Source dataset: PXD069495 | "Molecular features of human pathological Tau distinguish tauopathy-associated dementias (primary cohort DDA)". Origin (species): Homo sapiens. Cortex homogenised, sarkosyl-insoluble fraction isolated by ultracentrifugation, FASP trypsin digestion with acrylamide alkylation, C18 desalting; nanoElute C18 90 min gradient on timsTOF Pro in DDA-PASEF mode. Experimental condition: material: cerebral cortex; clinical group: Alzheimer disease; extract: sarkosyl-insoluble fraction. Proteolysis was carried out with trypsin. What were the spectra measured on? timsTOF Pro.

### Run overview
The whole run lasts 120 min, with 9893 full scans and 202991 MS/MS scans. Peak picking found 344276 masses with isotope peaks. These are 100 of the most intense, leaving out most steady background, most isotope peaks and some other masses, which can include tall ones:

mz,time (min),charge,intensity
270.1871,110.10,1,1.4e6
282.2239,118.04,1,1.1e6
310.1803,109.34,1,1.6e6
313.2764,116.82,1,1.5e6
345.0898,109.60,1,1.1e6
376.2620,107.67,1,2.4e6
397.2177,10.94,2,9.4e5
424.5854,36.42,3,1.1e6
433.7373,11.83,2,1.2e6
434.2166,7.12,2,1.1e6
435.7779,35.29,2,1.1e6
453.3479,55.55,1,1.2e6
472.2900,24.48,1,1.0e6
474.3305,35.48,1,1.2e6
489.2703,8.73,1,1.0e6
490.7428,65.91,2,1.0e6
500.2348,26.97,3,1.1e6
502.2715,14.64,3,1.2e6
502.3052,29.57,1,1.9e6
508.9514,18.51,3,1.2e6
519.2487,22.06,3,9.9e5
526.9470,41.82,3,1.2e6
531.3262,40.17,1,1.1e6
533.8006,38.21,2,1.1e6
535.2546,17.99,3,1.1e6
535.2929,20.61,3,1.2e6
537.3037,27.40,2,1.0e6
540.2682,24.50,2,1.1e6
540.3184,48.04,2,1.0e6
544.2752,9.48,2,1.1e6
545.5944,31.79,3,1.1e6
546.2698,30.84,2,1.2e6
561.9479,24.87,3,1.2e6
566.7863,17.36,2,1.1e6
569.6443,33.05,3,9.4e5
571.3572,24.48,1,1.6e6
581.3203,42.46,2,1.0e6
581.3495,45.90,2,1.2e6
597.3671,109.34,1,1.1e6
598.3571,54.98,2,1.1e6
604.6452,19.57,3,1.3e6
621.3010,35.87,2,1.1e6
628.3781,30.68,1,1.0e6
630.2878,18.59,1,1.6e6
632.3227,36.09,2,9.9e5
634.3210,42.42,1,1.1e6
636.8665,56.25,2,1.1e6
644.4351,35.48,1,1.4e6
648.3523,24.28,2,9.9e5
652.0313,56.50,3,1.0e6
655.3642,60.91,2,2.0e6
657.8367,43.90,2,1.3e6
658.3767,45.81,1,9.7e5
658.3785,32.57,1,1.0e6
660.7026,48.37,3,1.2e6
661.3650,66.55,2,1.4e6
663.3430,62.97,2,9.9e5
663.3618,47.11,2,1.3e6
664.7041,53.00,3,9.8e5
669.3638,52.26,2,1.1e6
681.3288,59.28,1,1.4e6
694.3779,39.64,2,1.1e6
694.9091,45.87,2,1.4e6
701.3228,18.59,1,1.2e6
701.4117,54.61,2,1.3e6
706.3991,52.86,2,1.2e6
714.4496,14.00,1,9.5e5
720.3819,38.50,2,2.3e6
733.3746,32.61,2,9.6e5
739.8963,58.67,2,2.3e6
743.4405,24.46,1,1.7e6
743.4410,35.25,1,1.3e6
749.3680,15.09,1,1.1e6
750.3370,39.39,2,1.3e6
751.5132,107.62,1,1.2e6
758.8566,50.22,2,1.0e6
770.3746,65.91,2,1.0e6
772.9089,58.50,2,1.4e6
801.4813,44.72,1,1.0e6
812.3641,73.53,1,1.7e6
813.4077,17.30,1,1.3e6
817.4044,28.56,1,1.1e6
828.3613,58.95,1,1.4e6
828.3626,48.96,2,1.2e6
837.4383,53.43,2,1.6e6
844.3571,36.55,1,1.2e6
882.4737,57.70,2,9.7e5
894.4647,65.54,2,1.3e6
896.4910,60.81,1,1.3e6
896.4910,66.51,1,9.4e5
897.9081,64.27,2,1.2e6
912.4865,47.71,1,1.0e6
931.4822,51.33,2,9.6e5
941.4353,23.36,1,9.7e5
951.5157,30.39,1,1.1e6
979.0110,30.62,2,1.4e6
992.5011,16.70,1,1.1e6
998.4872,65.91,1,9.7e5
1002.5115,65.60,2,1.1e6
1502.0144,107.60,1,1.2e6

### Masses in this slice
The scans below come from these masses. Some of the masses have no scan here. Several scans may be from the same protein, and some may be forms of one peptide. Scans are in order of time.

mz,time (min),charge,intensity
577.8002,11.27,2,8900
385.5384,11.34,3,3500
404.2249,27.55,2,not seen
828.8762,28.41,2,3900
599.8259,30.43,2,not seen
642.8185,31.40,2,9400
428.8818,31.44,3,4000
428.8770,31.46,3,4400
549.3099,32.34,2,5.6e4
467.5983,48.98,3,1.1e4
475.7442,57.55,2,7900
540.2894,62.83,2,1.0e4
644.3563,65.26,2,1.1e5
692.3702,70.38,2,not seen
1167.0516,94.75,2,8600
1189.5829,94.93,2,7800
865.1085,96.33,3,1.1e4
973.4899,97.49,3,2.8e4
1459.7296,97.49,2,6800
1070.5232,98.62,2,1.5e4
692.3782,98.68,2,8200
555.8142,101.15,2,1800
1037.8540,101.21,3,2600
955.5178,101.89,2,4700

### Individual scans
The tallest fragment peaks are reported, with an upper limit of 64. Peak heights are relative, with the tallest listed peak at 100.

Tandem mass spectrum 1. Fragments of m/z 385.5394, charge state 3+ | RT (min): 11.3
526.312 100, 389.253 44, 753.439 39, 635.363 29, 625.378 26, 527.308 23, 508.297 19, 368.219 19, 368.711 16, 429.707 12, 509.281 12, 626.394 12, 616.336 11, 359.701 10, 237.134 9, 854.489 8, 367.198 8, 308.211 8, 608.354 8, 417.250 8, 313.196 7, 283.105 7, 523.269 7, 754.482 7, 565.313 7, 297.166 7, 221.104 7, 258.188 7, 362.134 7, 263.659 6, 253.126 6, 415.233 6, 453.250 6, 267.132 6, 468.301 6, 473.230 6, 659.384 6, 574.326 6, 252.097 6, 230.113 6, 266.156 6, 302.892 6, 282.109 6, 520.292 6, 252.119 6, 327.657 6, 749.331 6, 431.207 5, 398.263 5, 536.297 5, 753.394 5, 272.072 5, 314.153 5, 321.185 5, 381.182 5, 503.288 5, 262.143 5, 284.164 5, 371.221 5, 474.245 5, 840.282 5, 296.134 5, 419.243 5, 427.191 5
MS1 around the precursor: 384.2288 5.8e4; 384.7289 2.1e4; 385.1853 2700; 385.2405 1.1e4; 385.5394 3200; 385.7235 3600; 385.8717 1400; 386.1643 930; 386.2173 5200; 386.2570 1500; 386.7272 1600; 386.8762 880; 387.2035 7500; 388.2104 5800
Fragment assignments: 389.25 -> y3 +TLR; 526.31 -> y4 +H; 263.66 -> y4++; 625.38 -> y5 +V; 313.20 -> y5++; 753.44 -> y6 +Q; 854.49 -> y7 +T; 520.29 -> y9++ +AN; 508.30 -> y4-H2O; 509.28 -> y4-NH3; 608.35 -> y5-NH3; 368.22 -> y6-H2O++; 368.71 -> y6-NH3++; 283.11 -> b3-H2O; 749.33 -> b7-NH3; 230.11 -> int TQ; 237.13 -> int VH
Candidate: DANTQVHTLR
Confidence: near certain, 99%
Source protein: Formin-like protein 2 (FMNL2, Q96PY5)

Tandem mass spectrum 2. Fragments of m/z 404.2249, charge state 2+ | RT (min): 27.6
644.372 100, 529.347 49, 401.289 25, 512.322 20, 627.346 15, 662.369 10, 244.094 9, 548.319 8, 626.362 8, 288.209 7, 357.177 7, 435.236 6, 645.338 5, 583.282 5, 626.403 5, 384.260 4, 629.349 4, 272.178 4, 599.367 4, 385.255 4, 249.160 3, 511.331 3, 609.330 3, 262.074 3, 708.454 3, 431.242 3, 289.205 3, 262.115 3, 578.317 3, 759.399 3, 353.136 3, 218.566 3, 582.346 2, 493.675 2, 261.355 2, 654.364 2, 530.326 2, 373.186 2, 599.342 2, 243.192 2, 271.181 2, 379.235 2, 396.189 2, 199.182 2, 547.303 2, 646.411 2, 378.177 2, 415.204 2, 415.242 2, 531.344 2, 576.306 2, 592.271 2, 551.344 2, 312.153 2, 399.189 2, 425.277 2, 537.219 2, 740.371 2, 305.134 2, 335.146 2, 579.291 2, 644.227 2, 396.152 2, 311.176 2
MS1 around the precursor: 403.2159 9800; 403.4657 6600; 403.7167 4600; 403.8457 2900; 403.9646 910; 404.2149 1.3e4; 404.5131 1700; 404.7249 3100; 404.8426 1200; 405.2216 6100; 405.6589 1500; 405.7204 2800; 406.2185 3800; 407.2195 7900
Fragment assignments: 529.35 -> y5; 644.37 -> y6 +D; 576.31 -> b5; 512.32 -> y5-NH3; 626.36 -> y6-H2O; 627.35 -> y6-NH3
Candidate: YDILAGR
Confidence: likely, 80%
Other contenders: anything else [long shot, 20%]
Source protein: Teneurin-3 (TENM3, Q9P273), if the peptide is right

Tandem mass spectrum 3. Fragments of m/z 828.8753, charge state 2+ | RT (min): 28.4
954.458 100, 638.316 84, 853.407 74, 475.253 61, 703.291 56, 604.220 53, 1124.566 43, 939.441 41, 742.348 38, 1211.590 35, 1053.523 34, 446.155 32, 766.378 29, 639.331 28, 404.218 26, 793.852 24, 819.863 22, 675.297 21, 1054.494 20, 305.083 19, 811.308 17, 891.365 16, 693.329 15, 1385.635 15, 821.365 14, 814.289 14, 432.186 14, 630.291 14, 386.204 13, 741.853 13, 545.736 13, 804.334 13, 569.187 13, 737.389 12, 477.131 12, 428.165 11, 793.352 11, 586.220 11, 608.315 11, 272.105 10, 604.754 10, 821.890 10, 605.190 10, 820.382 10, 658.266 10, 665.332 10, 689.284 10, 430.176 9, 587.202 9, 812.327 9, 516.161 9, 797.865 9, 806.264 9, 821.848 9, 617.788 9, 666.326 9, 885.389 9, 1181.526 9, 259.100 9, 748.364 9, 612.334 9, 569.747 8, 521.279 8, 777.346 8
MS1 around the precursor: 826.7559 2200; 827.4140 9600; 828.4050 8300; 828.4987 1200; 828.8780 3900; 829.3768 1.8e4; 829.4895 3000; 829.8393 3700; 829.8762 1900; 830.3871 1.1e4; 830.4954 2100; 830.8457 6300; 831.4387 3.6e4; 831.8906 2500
Fragment assignments: 521.28 -> y4; 608.32 -> y5 +S; 665.33 -> y6 +G; 766.38 -> y7 +T; 853.41 -> y8 +S; 954.46 -> y9 +T; 1053.52 -> y10 +V; 1124.57 -> y11 +A; 1211.59 -> y12 +S; 1385.64 -> y13 +C[Propionamide]; 693.33 -> y13++; 741.85 -> y14++ +P; 272.11 -> b2 +C[Propionamide]P; 446.16 -> b3 +C[Propionamide]; 604.22 -> b5 +SA; 703.29 -> b6 +V; 804.33 -> b7 +T; 891.37 -> b8 +S; 748.36 -> y7-H2O; 586.22 -> b5-H2O; 675.30 -> a6; 819.86 -> precursor-H2O++; 430.18 -> int PC[Propionamide]SA; 630.29 -> int PC[Propionamide]SAVT
Candidate: C[Propionamide]PC[Propionamide]SAVTSTGSC[Propionamide]SIK
Confidence: near certain, 99%
Source protein: Multiple epidermal growth factor-like domains protein 9 (MEGF9, Q9H1U4)

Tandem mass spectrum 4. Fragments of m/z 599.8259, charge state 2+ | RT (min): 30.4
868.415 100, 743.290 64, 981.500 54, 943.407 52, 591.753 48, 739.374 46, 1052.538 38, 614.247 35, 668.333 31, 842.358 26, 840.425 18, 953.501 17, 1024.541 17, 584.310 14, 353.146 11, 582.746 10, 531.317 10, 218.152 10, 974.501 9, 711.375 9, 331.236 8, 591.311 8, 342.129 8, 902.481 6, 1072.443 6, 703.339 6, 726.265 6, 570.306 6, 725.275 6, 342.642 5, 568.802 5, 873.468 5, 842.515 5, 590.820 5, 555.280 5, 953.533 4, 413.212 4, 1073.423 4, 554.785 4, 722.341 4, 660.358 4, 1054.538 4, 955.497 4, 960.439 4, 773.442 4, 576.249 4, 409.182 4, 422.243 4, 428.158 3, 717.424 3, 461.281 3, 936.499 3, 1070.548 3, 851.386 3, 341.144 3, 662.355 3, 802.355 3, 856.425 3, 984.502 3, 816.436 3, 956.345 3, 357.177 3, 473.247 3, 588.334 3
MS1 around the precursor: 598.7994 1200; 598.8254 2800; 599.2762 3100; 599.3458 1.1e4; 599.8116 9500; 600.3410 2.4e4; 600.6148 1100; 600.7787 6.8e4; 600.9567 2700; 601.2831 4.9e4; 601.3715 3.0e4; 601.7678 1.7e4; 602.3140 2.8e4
Fragment assignments: 218.15 -> y2 +AK; 331.24 -> y3 +L; 531.32 -> y5 +AE; 668.33 -> b5; 739.37 -> b6 +A; 868.42 -> b7 +E; 981.50 -> b8 +L; 1052.54 -> b9 +A; 722.34 -> b6-NH3; 851.39 -> b7-NH3; 711.38 -> a6; 840.43 -> a7; 953.50 -> a8; 1024.54 -> a9; 590.82 -> precursor-H2O++; 591.31 -> precursor-NH3++
Candidate: C[Propionamide]HVTRAELAK
Confidence: very likely, 90%
Source protein: Vacuolar protein sorting-associated protein 53 homolog (VPS53, Q5VIR6)

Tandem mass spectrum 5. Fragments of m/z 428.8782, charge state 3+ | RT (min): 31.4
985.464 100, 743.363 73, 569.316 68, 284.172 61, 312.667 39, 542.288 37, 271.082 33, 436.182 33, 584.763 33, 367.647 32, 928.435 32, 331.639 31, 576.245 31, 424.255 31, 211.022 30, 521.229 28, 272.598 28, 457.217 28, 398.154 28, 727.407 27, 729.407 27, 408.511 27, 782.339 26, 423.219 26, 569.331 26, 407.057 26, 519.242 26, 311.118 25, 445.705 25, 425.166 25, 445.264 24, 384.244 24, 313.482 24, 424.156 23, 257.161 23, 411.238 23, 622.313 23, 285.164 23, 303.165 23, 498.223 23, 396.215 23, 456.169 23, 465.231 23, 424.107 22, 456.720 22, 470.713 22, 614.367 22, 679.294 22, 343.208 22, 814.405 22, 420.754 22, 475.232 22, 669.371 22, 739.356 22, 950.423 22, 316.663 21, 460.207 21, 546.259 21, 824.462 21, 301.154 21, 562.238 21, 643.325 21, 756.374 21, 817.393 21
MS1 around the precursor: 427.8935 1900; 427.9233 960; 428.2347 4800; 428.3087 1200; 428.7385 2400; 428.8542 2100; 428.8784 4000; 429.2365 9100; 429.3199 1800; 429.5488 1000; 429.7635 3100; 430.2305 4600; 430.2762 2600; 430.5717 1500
Fragment assignments: 284.17 -> y2 +HK; 569.32 -> y4 +WV; 285.16 -> y4++; 743.36 -> y5 +C[Propionamide]; 814.41 -> y6 +A; 928.44 -> y7 +N; 985.46 -> y8 +G
Candidate: ADLGNAC[Propionamide]WVHK
Confidence: near certain, 99%
Source protein: SRSF protein kinase 2 (SRPK2, P78362) (or a close relative)

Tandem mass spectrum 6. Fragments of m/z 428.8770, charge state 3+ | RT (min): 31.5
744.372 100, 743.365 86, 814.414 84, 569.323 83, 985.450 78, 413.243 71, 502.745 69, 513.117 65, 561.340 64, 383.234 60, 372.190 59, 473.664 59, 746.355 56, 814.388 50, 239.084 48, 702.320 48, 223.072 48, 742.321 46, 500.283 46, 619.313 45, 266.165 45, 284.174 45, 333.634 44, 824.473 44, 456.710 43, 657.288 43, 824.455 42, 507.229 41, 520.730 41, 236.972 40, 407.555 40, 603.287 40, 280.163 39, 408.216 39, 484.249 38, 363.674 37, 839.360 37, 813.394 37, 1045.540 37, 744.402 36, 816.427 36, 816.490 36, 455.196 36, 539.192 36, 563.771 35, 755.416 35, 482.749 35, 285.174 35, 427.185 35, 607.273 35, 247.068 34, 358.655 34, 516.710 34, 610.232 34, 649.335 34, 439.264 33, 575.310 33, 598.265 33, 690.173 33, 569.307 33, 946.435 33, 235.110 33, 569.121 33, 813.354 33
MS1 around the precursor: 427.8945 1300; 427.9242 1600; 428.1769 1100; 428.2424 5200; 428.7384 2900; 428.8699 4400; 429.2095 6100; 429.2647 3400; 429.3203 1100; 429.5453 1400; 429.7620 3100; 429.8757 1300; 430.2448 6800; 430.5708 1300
Same precursor as scan 5 and at about the same time. Shared peaks include that scan's y2, y4, y5, y6 and y8.
Fragment assignments: 284.17 -> y2 +HK; 383.23 -> y3 +V; 569.32 -> y4 +W; 743.37 -> y5 +C[Propionamide]; 372.19 -> y5++; 814.41 -> y6 +A; 985.45 -> y8 +GN; 266.17 -> y2-H2O; 363.67 -> y5-NH3++
Candidate: ADLGNAC[Propionamide]WVHK
Confidence: near certain, 99%
Source protein: SRSF protein kinase 2 (SRPK2, P78362) (or a close relative)

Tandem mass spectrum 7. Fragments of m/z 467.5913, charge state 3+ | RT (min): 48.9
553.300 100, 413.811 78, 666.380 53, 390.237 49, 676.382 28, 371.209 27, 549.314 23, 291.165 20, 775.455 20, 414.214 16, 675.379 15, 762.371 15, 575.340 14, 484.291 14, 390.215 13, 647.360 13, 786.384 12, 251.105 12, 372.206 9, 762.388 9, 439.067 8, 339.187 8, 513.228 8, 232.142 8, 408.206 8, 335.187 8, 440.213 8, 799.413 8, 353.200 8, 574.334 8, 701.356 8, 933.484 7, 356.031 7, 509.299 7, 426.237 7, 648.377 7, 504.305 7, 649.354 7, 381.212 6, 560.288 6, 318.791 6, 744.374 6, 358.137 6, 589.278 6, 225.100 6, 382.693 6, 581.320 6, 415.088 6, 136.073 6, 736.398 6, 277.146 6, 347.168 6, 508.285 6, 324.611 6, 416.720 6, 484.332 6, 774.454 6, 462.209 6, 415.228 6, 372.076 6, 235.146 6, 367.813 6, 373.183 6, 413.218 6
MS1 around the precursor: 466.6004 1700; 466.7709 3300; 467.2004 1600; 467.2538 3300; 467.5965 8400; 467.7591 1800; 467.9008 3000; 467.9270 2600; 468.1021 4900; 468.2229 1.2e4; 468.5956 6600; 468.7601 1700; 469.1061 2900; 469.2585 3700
Fragment assignments: 371.21 -> y3 +HSK; 484.29 -> y4 +L; 647.36 -> y5 +Y; 762.37 -> y6 +D; 353.20 -> y3-H2O; 744.37 -> y6-H2O; 373.18 -> y6-NH3++; 508.29 -> b5-H2O; 736.40 -> b7-H2O; 136.07 -> Y immonium
Candidate: QVLQGLDYLHSK
Confidence: very likely, 90%
Source protein: SRSF protein kinase 2 (SRPK2, P78362)

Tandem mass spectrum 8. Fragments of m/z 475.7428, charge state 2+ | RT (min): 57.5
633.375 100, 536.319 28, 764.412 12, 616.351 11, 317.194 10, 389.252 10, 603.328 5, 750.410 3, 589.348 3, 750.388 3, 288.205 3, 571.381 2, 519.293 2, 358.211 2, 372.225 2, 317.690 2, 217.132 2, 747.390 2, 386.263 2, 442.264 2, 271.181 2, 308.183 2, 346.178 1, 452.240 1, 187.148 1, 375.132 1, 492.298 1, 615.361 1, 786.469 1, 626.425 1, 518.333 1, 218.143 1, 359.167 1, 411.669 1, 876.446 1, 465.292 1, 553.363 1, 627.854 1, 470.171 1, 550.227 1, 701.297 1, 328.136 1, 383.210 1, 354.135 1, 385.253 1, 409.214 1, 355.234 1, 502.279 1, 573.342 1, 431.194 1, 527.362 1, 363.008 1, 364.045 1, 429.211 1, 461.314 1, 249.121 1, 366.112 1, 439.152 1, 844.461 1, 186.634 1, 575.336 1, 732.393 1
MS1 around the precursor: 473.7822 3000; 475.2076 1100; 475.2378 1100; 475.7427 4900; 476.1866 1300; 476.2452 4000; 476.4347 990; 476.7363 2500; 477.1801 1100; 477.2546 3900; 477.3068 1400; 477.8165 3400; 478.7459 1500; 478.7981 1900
Fragment assignments: 288.21 -> y2 +LR; 389.25 -> y3 +T; 536.32 -> y4 +F; 633.38 -> y5 +P; 317.19 -> y5++; 764.41 -> y6 +M; 271.18 -> y2-NH3; 372.23 -> y3-NH3; 519.29 -> y4-NH3; 615.36 -> y5-H2O; 616.35 -> y5-NH3; 308.18 -> y5-H2O++; 747.39 -> y6-NH3; 346.18 -> int PFT
Candidate: DAMPFTLR
Confidence: near certain, 99%
Source protein: Proliferation-associated protein 2G4 (PA2G4, Q9UQ80)

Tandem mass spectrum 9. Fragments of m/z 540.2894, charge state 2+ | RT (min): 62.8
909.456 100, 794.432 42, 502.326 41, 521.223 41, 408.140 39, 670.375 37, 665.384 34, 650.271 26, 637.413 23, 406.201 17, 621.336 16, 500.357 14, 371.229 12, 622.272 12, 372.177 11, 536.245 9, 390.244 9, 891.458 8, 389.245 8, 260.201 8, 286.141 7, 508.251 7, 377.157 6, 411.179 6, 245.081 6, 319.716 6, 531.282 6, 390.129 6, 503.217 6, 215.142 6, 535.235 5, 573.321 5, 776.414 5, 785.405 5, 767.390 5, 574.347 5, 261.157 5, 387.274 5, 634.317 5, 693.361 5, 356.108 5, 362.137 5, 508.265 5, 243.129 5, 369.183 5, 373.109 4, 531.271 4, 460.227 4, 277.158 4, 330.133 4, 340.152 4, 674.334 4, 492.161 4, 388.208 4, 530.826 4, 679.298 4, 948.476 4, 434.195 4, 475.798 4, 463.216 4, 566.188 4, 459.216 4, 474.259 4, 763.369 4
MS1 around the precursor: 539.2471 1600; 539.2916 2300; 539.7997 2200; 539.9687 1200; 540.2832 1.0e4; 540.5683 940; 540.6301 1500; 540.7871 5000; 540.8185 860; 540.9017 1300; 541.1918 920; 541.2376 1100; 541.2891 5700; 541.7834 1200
Fragment assignments: 260.20 -> y2 +LK; 389.25 -> y3 +E; 502.33 -> y4 +L; 665.38 -> y5 +Y; 794.43 -> y6 +E; 909.46 -> y7 +D; 286.14 -> b3 +GID; 371.23 -> y3-H2O; 776.41 -> y6-H2O; 891.46 -> y7-H2O; 531.28 -> precursor-H2O++; 390.13 -> int DEY-H2O; 406.20 -> int EYL; 408.14 -> int DEY; 521.22 -> int IDEY
Candidate: GIDEYLELK
Confidence: near certain, 99%
Source protein: Succinate-semialdehyde dehydrogenase, mitochondrial (ALDH5A1, P51649)

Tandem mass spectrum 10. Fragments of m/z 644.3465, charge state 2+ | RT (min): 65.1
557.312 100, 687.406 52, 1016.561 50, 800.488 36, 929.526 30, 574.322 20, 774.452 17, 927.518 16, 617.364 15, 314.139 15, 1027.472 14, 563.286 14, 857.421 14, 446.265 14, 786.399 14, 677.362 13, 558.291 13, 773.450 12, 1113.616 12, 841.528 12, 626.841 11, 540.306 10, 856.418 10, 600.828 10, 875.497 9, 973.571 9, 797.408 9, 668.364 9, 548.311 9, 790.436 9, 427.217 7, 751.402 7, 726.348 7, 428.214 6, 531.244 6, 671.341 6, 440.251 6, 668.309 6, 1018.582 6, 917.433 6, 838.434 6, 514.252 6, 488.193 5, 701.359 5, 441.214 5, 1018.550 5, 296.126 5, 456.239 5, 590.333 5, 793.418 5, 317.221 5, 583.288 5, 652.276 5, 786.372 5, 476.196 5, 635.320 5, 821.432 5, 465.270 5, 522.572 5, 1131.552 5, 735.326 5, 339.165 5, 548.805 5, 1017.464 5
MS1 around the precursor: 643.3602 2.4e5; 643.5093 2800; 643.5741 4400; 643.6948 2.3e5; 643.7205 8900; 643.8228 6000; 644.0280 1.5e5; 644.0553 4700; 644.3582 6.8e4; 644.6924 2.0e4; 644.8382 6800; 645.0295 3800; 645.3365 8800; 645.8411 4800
Fragment assignments: 317.22 -> y3 +LGK; 446.27 -> y4 +E; 574.32 -> y5 +Q; 687.41 -> y6 +L; 800.49 -> y7 +I; 929.53 -> y8 +E; 465.27 -> y8++; 1016.56 -> y9 +S; 1113.62 -> y10 +P; 557.31 -> y10++; 600.83 -> y11++ +S; 488.19 -> b5; 548.31 -> y10-H2O++; 548.81 -> y10-NH3++; 427.22 -> int PSEI; 428.21 -> int QELG; 540.31 -> int PSEIL; 668.36 -> int PSEILQ
Candidate: SSPSEILQELGK
Confidence: near certain, 99%
Source protein: Glutaminase kidney isoform, mitochondrial (GLS, O94925)

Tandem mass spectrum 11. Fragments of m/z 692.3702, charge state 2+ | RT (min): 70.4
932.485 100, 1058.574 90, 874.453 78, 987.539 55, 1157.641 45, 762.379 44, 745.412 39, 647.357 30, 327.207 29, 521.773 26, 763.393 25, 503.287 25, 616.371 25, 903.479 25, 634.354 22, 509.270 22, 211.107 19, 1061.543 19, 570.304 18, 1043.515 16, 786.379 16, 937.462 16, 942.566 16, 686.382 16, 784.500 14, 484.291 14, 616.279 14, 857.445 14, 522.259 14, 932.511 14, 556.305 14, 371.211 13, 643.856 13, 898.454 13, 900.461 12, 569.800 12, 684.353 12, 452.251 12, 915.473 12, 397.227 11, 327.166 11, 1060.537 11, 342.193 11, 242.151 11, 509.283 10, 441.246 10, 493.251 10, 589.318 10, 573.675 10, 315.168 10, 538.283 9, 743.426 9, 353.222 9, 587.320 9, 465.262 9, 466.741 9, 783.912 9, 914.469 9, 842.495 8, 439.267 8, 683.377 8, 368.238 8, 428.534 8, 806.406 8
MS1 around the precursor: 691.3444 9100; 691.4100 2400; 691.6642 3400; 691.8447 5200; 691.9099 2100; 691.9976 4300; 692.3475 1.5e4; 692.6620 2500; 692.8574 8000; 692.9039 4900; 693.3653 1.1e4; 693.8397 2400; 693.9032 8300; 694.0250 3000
Relative to scan 7, this peptide measures about 17.03 Da lighter. Shared peaks include scan 7's y3, y4, y5 and y6.
Fragment assignments: 371.21 -> y3 +HSK; 484.29 -> y4 +L; 647.36 -> y5 +Y; 762.38 -> y6 +D; 932.49 -> y8 +GL; 466.74 -> y8++; 1060.54 -> y9 +Q; 587.32 -> y10++ +L; 211.11 -> b2 +[Gln->pyro-Glu]-QV; 452.25 -> b4 +LQ; 509.27 -> b5 +G; 900.46 -> b8 +LDY; 857.45 -> y7-H2O; 914.47 -> y8-H2O; 915.47 -> y8-NH3; 1043.52 -> y9-NH3; 521.77 -> y9-H2O++; 522.26 -> y9-NH3++
Candidate: [Gln->pyro-Glu]-QVLQGLDYLHSK
Confidence: near certain, 99%
Source protein: SRSF protein kinase 2 (SRPK2, P78362)
Further peaks fit a co-eluting peptide: VQVALEELQDLK [z=2] - 503.29 -> y4; 616.37 -> y5; 745.41 -> y6; 874.45 -> y7; 987.54 -> y8; 1058.57 -> y9; 1157.64 -> y10

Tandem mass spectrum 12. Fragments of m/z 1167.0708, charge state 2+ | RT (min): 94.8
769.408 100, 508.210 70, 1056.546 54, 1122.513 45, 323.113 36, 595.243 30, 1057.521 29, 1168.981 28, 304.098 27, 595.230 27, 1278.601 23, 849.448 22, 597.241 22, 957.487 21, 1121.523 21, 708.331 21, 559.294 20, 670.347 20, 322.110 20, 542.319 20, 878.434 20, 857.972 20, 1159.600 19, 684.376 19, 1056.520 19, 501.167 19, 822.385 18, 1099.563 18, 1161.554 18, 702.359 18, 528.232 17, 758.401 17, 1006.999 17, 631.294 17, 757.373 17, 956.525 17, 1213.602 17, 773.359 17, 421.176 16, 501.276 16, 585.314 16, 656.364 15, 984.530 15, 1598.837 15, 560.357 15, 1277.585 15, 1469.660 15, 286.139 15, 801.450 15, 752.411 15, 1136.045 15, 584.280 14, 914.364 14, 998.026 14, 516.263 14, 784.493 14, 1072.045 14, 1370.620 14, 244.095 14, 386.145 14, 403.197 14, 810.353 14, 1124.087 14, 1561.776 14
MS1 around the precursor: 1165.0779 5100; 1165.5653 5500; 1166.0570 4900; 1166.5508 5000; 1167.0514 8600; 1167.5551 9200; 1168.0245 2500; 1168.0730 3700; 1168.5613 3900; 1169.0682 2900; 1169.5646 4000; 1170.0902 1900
Fragment assignments: 322.11 -> y2 +EC[Propionamide]; 421.18 -> y3 +V; 508.21 -> y4 +S; 595.24 -> y5 +S; 708.33 -> y6 +I; 878.43 -> y8 +GL; 1121.52 -> y10 +NE; 670.35 -> b6; 769.41 -> b7 +V; 957.49 -> b9 +GM; 1056.55 -> b10 +V; 304.10 -> y2-H2O
Candidate: VAEQLEVGMVGVNEGLISSVEC[Propionamide]
Confidence: near certain, 99%
Source protein: Succinate-semialdehyde dehydrogenase, mitochondrial (ALDH5A1, P51649)

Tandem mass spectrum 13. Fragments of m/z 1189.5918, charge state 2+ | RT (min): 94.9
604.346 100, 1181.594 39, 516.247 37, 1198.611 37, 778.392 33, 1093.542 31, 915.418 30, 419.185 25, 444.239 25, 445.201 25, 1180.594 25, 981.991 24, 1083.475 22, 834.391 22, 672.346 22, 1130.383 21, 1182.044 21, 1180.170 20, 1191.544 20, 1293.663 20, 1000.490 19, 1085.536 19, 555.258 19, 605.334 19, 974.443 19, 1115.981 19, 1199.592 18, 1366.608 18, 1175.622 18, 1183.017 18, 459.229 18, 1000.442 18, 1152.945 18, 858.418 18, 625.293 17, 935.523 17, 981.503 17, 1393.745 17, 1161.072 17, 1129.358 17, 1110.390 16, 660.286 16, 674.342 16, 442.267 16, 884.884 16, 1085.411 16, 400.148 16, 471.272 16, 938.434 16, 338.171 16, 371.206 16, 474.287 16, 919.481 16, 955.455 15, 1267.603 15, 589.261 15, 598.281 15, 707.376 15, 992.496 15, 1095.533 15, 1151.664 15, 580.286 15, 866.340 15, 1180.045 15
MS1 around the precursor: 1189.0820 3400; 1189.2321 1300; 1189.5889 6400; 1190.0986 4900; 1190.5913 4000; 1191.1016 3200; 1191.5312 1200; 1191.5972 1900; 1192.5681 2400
Fragment assignments: 604.35 -> y6; 778.39 -> y7 +C[Propionamide]; 1093.54 -> y10 +SVE; 1293.66 -> y12 +IS; 981.50 -> y19++; 516.25 -> b5; 672.35 -> b7 +GV; 915.42 -> b9 +NE; 1085.54 -> b11 +GL; 1198.61 -> b12 +I; 555.26 -> b6-H2O; 1181.59 -> b12-NH3; 1180.59 -> precursor-H2O++
Candidate: EVGMVGVNEGLISSVEC[Propionamide]PFGGVK
Confidence: very likely, 85%
Other contenders: anything else [long shot, 15%]
Source protein: Succinate-semialdehyde dehydrogenase, mitochondrial (ALDH5A1, P51649)

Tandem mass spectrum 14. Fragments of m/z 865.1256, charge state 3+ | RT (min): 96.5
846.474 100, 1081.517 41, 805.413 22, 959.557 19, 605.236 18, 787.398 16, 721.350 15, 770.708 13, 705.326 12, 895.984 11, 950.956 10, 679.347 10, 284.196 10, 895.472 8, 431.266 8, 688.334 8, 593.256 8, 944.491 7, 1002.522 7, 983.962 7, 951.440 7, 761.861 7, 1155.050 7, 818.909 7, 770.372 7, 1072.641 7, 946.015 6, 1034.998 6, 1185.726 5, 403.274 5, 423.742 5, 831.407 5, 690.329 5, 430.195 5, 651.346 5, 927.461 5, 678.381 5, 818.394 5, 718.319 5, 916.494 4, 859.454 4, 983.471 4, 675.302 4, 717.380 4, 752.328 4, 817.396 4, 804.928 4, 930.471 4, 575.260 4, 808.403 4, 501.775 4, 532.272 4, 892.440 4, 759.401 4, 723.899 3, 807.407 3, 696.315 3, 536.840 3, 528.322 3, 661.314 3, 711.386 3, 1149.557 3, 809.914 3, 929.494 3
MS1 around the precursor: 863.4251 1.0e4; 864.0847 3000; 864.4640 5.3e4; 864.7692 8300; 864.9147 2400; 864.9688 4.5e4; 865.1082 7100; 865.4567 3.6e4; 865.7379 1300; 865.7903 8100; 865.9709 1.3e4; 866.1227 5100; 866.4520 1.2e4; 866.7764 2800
Fragment assignments: 846.47 -> y8; 423.74 -> y8++; 575.26 -> b6; 688.33 -> b7 +L; 1081.52 -> b22++; 651.35 -> y13-NH3++; 944.49 -> y19-H2O++
Candidate: GAAEM[Oxidation]VLQTISASKGETGPM[Oxidation]VAATLK
Confidence: toss-up, 60%
Other contenders: anything else [toss-up, 40%]
Source protein: Ryanodine receptor 2 (RYR2, Q92736), if the peptide is right
Further peaks fit a co-eluting peptide: ESVNYLVSQQNM[Oxidation]LLIPASFSPLK [z=3] - 430.20 -> b4; 593.26 -> b5; 678.38 -> y6; 805.41 -> b7; 892.44 -> b8; 959.56 -> y9; 1072.64 -> y10; 1185.73 -> y11

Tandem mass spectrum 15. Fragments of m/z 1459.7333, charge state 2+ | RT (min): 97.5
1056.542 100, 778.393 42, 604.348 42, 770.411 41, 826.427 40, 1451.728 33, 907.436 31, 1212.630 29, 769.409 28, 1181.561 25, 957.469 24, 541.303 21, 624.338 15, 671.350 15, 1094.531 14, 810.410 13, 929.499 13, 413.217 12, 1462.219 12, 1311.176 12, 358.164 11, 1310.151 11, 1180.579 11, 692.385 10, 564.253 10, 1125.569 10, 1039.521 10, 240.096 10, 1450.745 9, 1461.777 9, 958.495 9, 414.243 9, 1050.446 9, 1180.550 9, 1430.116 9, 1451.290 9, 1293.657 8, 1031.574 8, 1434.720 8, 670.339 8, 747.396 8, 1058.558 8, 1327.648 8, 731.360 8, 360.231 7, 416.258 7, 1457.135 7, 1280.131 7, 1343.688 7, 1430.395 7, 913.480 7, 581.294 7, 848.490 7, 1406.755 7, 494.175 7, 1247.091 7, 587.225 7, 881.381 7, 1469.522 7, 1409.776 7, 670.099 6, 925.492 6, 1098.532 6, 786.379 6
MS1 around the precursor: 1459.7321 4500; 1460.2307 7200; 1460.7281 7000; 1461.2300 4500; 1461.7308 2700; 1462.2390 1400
Relative to scan 13, this peptide measures about 540.28 Da heavier. Shared peaks include scan 13's y6, y7 and y12. Moved by the same mass: that scan's b5 to 1056.54 (b10 here), b7 to 1212.63 (b12 here).
Fragment assignments: 604.35 -> y6; 778.39 -> y7 +C[Propionamide]; 907.44 -> y8 +E; 1180.58 -> y11 +SSV; 1293.66 -> y12 +I; 1406.76 -> y13 +L; 1310.15 -> y25++; 541.30 -> b5; 670.34 -> b6 +E; 769.41 -> b7 +V; 826.43 -> b8 +G; 957.47 -> b9 +M; 1056.54 -> b10 +V; 1212.63 -> b12 +GV; 1039.52 -> b10-NH3; 1450.75 -> precursor-H2O++
Candidate: VAEQLEVGMVGVNEGLISSVEC[Propionamide]PFGGVK
Confidence: near certain, 99%
Source protein: Succinate-semialdehyde dehydrogenase, mitochondrial (ALDH5A1, P51649)

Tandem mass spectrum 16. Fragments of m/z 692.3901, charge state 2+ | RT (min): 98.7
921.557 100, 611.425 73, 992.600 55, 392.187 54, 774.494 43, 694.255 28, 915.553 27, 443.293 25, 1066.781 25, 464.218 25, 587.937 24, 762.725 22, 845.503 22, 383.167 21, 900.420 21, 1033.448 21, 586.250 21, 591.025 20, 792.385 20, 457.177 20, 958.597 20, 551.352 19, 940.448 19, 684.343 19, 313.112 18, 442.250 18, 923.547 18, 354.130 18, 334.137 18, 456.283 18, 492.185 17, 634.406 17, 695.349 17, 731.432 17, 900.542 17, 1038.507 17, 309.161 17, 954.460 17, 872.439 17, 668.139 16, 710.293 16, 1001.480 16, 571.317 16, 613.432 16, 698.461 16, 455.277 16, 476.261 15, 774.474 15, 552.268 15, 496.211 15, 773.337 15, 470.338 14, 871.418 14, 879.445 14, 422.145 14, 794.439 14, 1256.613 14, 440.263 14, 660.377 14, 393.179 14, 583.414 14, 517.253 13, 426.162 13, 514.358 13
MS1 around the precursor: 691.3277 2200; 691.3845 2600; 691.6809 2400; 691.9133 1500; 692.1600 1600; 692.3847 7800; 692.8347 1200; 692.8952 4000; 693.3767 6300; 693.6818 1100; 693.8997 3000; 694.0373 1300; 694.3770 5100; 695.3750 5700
Fragment assignments: 611.43 -> y5; 774.49 -> y6 +Y; 921.56 -> y7 +F; 992.60 -> y8 +A; 392.19 -> b3 +DLY; 773.34 -> b6 +AFY
Candidate: DLYAFYPLLIR
Confidence: very likely, 90%
Source protein: Ryanodine receptor 2 (RYR2, Q92736)

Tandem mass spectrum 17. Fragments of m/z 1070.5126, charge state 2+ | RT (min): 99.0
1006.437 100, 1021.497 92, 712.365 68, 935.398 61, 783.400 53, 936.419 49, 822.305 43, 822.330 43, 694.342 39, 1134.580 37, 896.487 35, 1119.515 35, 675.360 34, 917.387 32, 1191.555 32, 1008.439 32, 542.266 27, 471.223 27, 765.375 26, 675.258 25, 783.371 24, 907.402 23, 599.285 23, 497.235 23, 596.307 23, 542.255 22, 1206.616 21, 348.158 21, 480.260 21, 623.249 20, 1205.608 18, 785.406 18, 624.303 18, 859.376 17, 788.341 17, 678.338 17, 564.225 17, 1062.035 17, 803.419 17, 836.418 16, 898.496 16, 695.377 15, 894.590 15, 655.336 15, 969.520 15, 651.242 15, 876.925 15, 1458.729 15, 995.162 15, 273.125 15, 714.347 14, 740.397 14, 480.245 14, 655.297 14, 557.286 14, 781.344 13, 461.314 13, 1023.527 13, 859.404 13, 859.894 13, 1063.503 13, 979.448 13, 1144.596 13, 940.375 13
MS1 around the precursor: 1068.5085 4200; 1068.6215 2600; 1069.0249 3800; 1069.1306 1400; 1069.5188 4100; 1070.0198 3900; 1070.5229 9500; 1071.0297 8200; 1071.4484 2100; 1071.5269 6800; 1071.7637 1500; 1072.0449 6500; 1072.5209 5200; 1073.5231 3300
Fragment assignments: 480.25 -> y5; 694.34 -> y7 +DV; 765.38 -> y8 +A; 836.42 -> y9 +A; 1021.50 -> y11 +AN; 1134.58 -> y12 +I; 1205.61 -> y13 +A; 822.31 -> b7; 935.40 -> b8 +I; 1006.44 -> b9 +A; 1119.52 -> b10 +I; 917.39 -> b8-H2O; 907.40 -> a8; 1206.62 -> y13 iso1
Candidate: FDTEEEAIAIANAADVGLAGY
Confidence: very likely, 90%
Source protein: Succinate-semialdehyde dehydrogenase, mitochondrial (ALDH5A1, P51649)

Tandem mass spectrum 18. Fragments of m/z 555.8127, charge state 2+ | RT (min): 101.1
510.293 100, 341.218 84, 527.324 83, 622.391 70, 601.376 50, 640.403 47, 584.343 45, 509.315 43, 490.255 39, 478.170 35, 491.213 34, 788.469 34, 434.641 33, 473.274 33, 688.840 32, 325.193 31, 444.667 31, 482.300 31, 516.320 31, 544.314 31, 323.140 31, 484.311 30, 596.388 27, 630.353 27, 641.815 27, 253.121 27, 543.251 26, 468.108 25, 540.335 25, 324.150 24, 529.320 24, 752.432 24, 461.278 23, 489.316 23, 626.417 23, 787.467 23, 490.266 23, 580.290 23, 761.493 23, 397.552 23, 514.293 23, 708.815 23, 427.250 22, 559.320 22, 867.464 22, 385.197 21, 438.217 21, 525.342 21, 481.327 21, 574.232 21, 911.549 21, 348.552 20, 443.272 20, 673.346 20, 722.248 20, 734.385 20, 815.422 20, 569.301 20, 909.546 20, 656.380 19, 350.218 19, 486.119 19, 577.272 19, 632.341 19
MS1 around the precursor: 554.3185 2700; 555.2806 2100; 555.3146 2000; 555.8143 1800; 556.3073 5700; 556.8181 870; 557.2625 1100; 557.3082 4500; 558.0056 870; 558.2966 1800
Fragment assignments: 253.12 -> y2 +AY; 324.15 -> y3 +A; 527.32 -> b5; 640.40 -> b6 +L; 787.47 -> b7 +F; 509.32 -> b5-H2O; 510.29 -> b5-NH3; 622.39 -> b6-H2O; 911.55 -> b9-H2O; 341.22 -> int INL
Candidate: SVINLLFAAY
Confidence: toss-up, 55%
Other contenders: anything else [toss-up, 45%]
Source protein: Glutaminase kidney isoform, mitochondrial (GLS, O94925), if the peptide is right

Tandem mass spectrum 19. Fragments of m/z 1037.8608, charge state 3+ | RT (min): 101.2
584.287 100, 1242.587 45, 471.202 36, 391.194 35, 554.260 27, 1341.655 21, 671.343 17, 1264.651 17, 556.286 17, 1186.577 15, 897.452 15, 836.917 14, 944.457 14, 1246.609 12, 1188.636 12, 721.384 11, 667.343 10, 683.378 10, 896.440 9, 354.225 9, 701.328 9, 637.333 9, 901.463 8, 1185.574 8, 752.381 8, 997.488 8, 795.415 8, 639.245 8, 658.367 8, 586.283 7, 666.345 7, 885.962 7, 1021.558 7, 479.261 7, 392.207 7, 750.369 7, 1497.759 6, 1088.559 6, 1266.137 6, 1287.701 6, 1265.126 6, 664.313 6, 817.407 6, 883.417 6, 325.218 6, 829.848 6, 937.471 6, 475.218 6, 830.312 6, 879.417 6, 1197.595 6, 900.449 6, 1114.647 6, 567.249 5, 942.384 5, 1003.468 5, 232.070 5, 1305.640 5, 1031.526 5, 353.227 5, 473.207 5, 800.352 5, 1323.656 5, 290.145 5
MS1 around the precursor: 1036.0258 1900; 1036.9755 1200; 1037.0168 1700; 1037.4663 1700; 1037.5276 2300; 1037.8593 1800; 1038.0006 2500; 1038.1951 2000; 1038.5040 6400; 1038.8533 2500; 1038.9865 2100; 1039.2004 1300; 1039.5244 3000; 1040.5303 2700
Fragment assignments: 290.15 -> y2 +DR; 391.19 -> y3 +T; 554.26 -> y4 +Y; 667.34 -> y5 +L; 795.42 -> y6 +Q; 896.44 -> y7 +T; 997.49 -> y8 +T; 1185.57 -> y10 +ST; 1242.59 -> y11 +G; 1341.66 -> y12 +V; 671.34 -> y12++; 1497.76 -> y14 +GV; 1264.65 -> y23++; 232.07 -> b2 +GC[Propionamide]; 471.20 -> b5 +PAA; 584.29 -> b6 +L; 879.42 -> y7-NH3; 1323.66 -> y12-H2O
Candidate: GC[Propionamide]PAALPLSNLYETLGVVGSTTTQLYTDR
Confidence: near certain, 99%
Source protein: Transforming growth factor-beta-induced protein ig-h3 (TGFBI, Q15582)

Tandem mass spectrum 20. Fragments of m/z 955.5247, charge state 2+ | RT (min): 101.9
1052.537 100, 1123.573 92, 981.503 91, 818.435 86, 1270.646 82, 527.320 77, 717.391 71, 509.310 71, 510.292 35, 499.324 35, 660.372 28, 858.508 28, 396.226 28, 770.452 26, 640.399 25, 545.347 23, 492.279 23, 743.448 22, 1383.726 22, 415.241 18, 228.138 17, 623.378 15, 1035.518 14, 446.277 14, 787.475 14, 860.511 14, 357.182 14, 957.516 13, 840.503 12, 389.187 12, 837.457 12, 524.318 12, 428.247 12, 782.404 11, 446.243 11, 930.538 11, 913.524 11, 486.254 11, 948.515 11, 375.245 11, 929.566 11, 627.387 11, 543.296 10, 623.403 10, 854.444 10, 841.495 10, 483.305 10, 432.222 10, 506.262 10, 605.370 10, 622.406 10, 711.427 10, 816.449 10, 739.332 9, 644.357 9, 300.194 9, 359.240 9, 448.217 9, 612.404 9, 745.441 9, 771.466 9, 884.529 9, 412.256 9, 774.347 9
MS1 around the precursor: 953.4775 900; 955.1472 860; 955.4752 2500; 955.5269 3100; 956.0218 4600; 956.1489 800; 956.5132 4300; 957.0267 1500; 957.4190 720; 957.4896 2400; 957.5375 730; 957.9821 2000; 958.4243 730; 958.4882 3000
Fragment assignments: 359.24 -> y3 +ALR; 446.28 -> y4 +S; 545.35 -> y5 +V; 660.37 -> y6 +D; 717.39 -> y7 +G; 818.44 -> y8 +T; 981.50 -> y9 +Y; 1052.54 -> y10 +A; 1123.57 -> y11 +A; 1270.65 -> y12 +F; 1383.73 -> y13 +L; 300.19 -> b3 +SVI; 527.32 -> b5 +NL; 640.40 -> b6 +L; 787.48 -> b7 +F; 858.51 -> b8 +A; 1035.52 -> y10-NH3; 396.23 -> b4-H2O; 509.31 -> b5-H2O; 510.29 -> b5-NH3; 623.38 -> b6-NH3; 770.45 -> b7-NH3; 840.50 -> b8-H2O; 841.50 -> b8-NH3; 499.32 -> a5
Candidate: SVINLLFAAYTGDVSALR
Confidence: near certain, 99%
Source protein: Glutaminase kidney isoform, mitochondrial (GLS, O94925)

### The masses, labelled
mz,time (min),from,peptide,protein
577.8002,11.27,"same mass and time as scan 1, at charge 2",DANTQVHTLR,FMNL2
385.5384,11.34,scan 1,DANTQVHTLR,FMNL2
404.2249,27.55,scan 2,YDILAGR (uncertain),"TENM3, if the peptide is right"
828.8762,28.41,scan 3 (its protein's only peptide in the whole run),C[Propionamide]PC[Propionamide]SAVTSTGSC[Propionamide]SIK,MEGF9 (rests on one peptide)
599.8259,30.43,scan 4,C[Propionamide]HVTRAELAK,VPS53
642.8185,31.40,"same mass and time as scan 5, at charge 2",ADLGNAC[Propionamide]WVHK,SRPK2 (or a close relative)
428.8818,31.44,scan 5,ADLGNAC[Propionamide]WVHK,SRPK2 (or a close relative)
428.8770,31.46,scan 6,ADLGNAC[Propionamide]WVHK,SRPK2 (or a close relative)
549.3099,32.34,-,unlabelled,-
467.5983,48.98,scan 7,QVLQGLDYLHSK,SRPK2
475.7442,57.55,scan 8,DAMPFTLR,PA2G4
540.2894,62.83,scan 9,GIDEYLELK,ALDH5A1
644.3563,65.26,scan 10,SSPSEILQELGK,GLS
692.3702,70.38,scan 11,[Gln->pyro-Glu]-QVLQGLDYLHSK,SRPK2
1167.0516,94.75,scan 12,VAEQLEVGMVGVNEGLISSVEC[Propionamide],ALDH5A1
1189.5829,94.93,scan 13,EVGMVGVNEGLISSVEC[Propionamide]PFGGVK,ALDH5A1
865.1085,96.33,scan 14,GAAEM[Oxidation]VLQTISASKGETGPM[Oxidation]VAATLK (uncertain),"RYR2, if the peptide is right"
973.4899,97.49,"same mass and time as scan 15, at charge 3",VAEQLEVGMVGVNEGLISSVEC[Propionamide]PFGGVK,ALDH5A1
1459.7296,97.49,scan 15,VAEQLEVGMVGVNEGLISSVEC[Propionamide]PFGGVK,ALDH5A1
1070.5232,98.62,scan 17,FDTEEEAIAIANAADVGLAGY,ALDH5A1
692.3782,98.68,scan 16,DLYAFYPLLIR,RYR2
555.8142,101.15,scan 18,SVINLLFAAY (uncertain),"GLS, if the peptide is right"
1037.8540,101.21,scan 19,GC[Propionamide]PAALPLSNLYETLGVVGSTTTQLYTDR,TGFBI
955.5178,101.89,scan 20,SVINLLFAAYTGDVSALR,GLS

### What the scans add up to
- Scans 5, 6, 7 and 11: 2 peptides of SRSF protein kinase 2 (SRPK2, P78362). These scans cover residues 196-207 and 529-539 of its 688 residues. 1 of the peptides could also come from a close relative.
- Scans 9, 12, 13, 15 and 17: 5 peptides of Succinate-semialdehyde dehydrogenase, mitochondrial (ALDH5A1, P51649). These scans cover residues 449-469, 481-508 and 520-528 of its 535 residues.
- Scans 10 and 20: 2 peptides of Glutaminase kidney isoform, mitochondrial (GLS, O94925). These scans cover residues 74-85 and 553-570 of its 669 residues. Scan 18 may belong here too.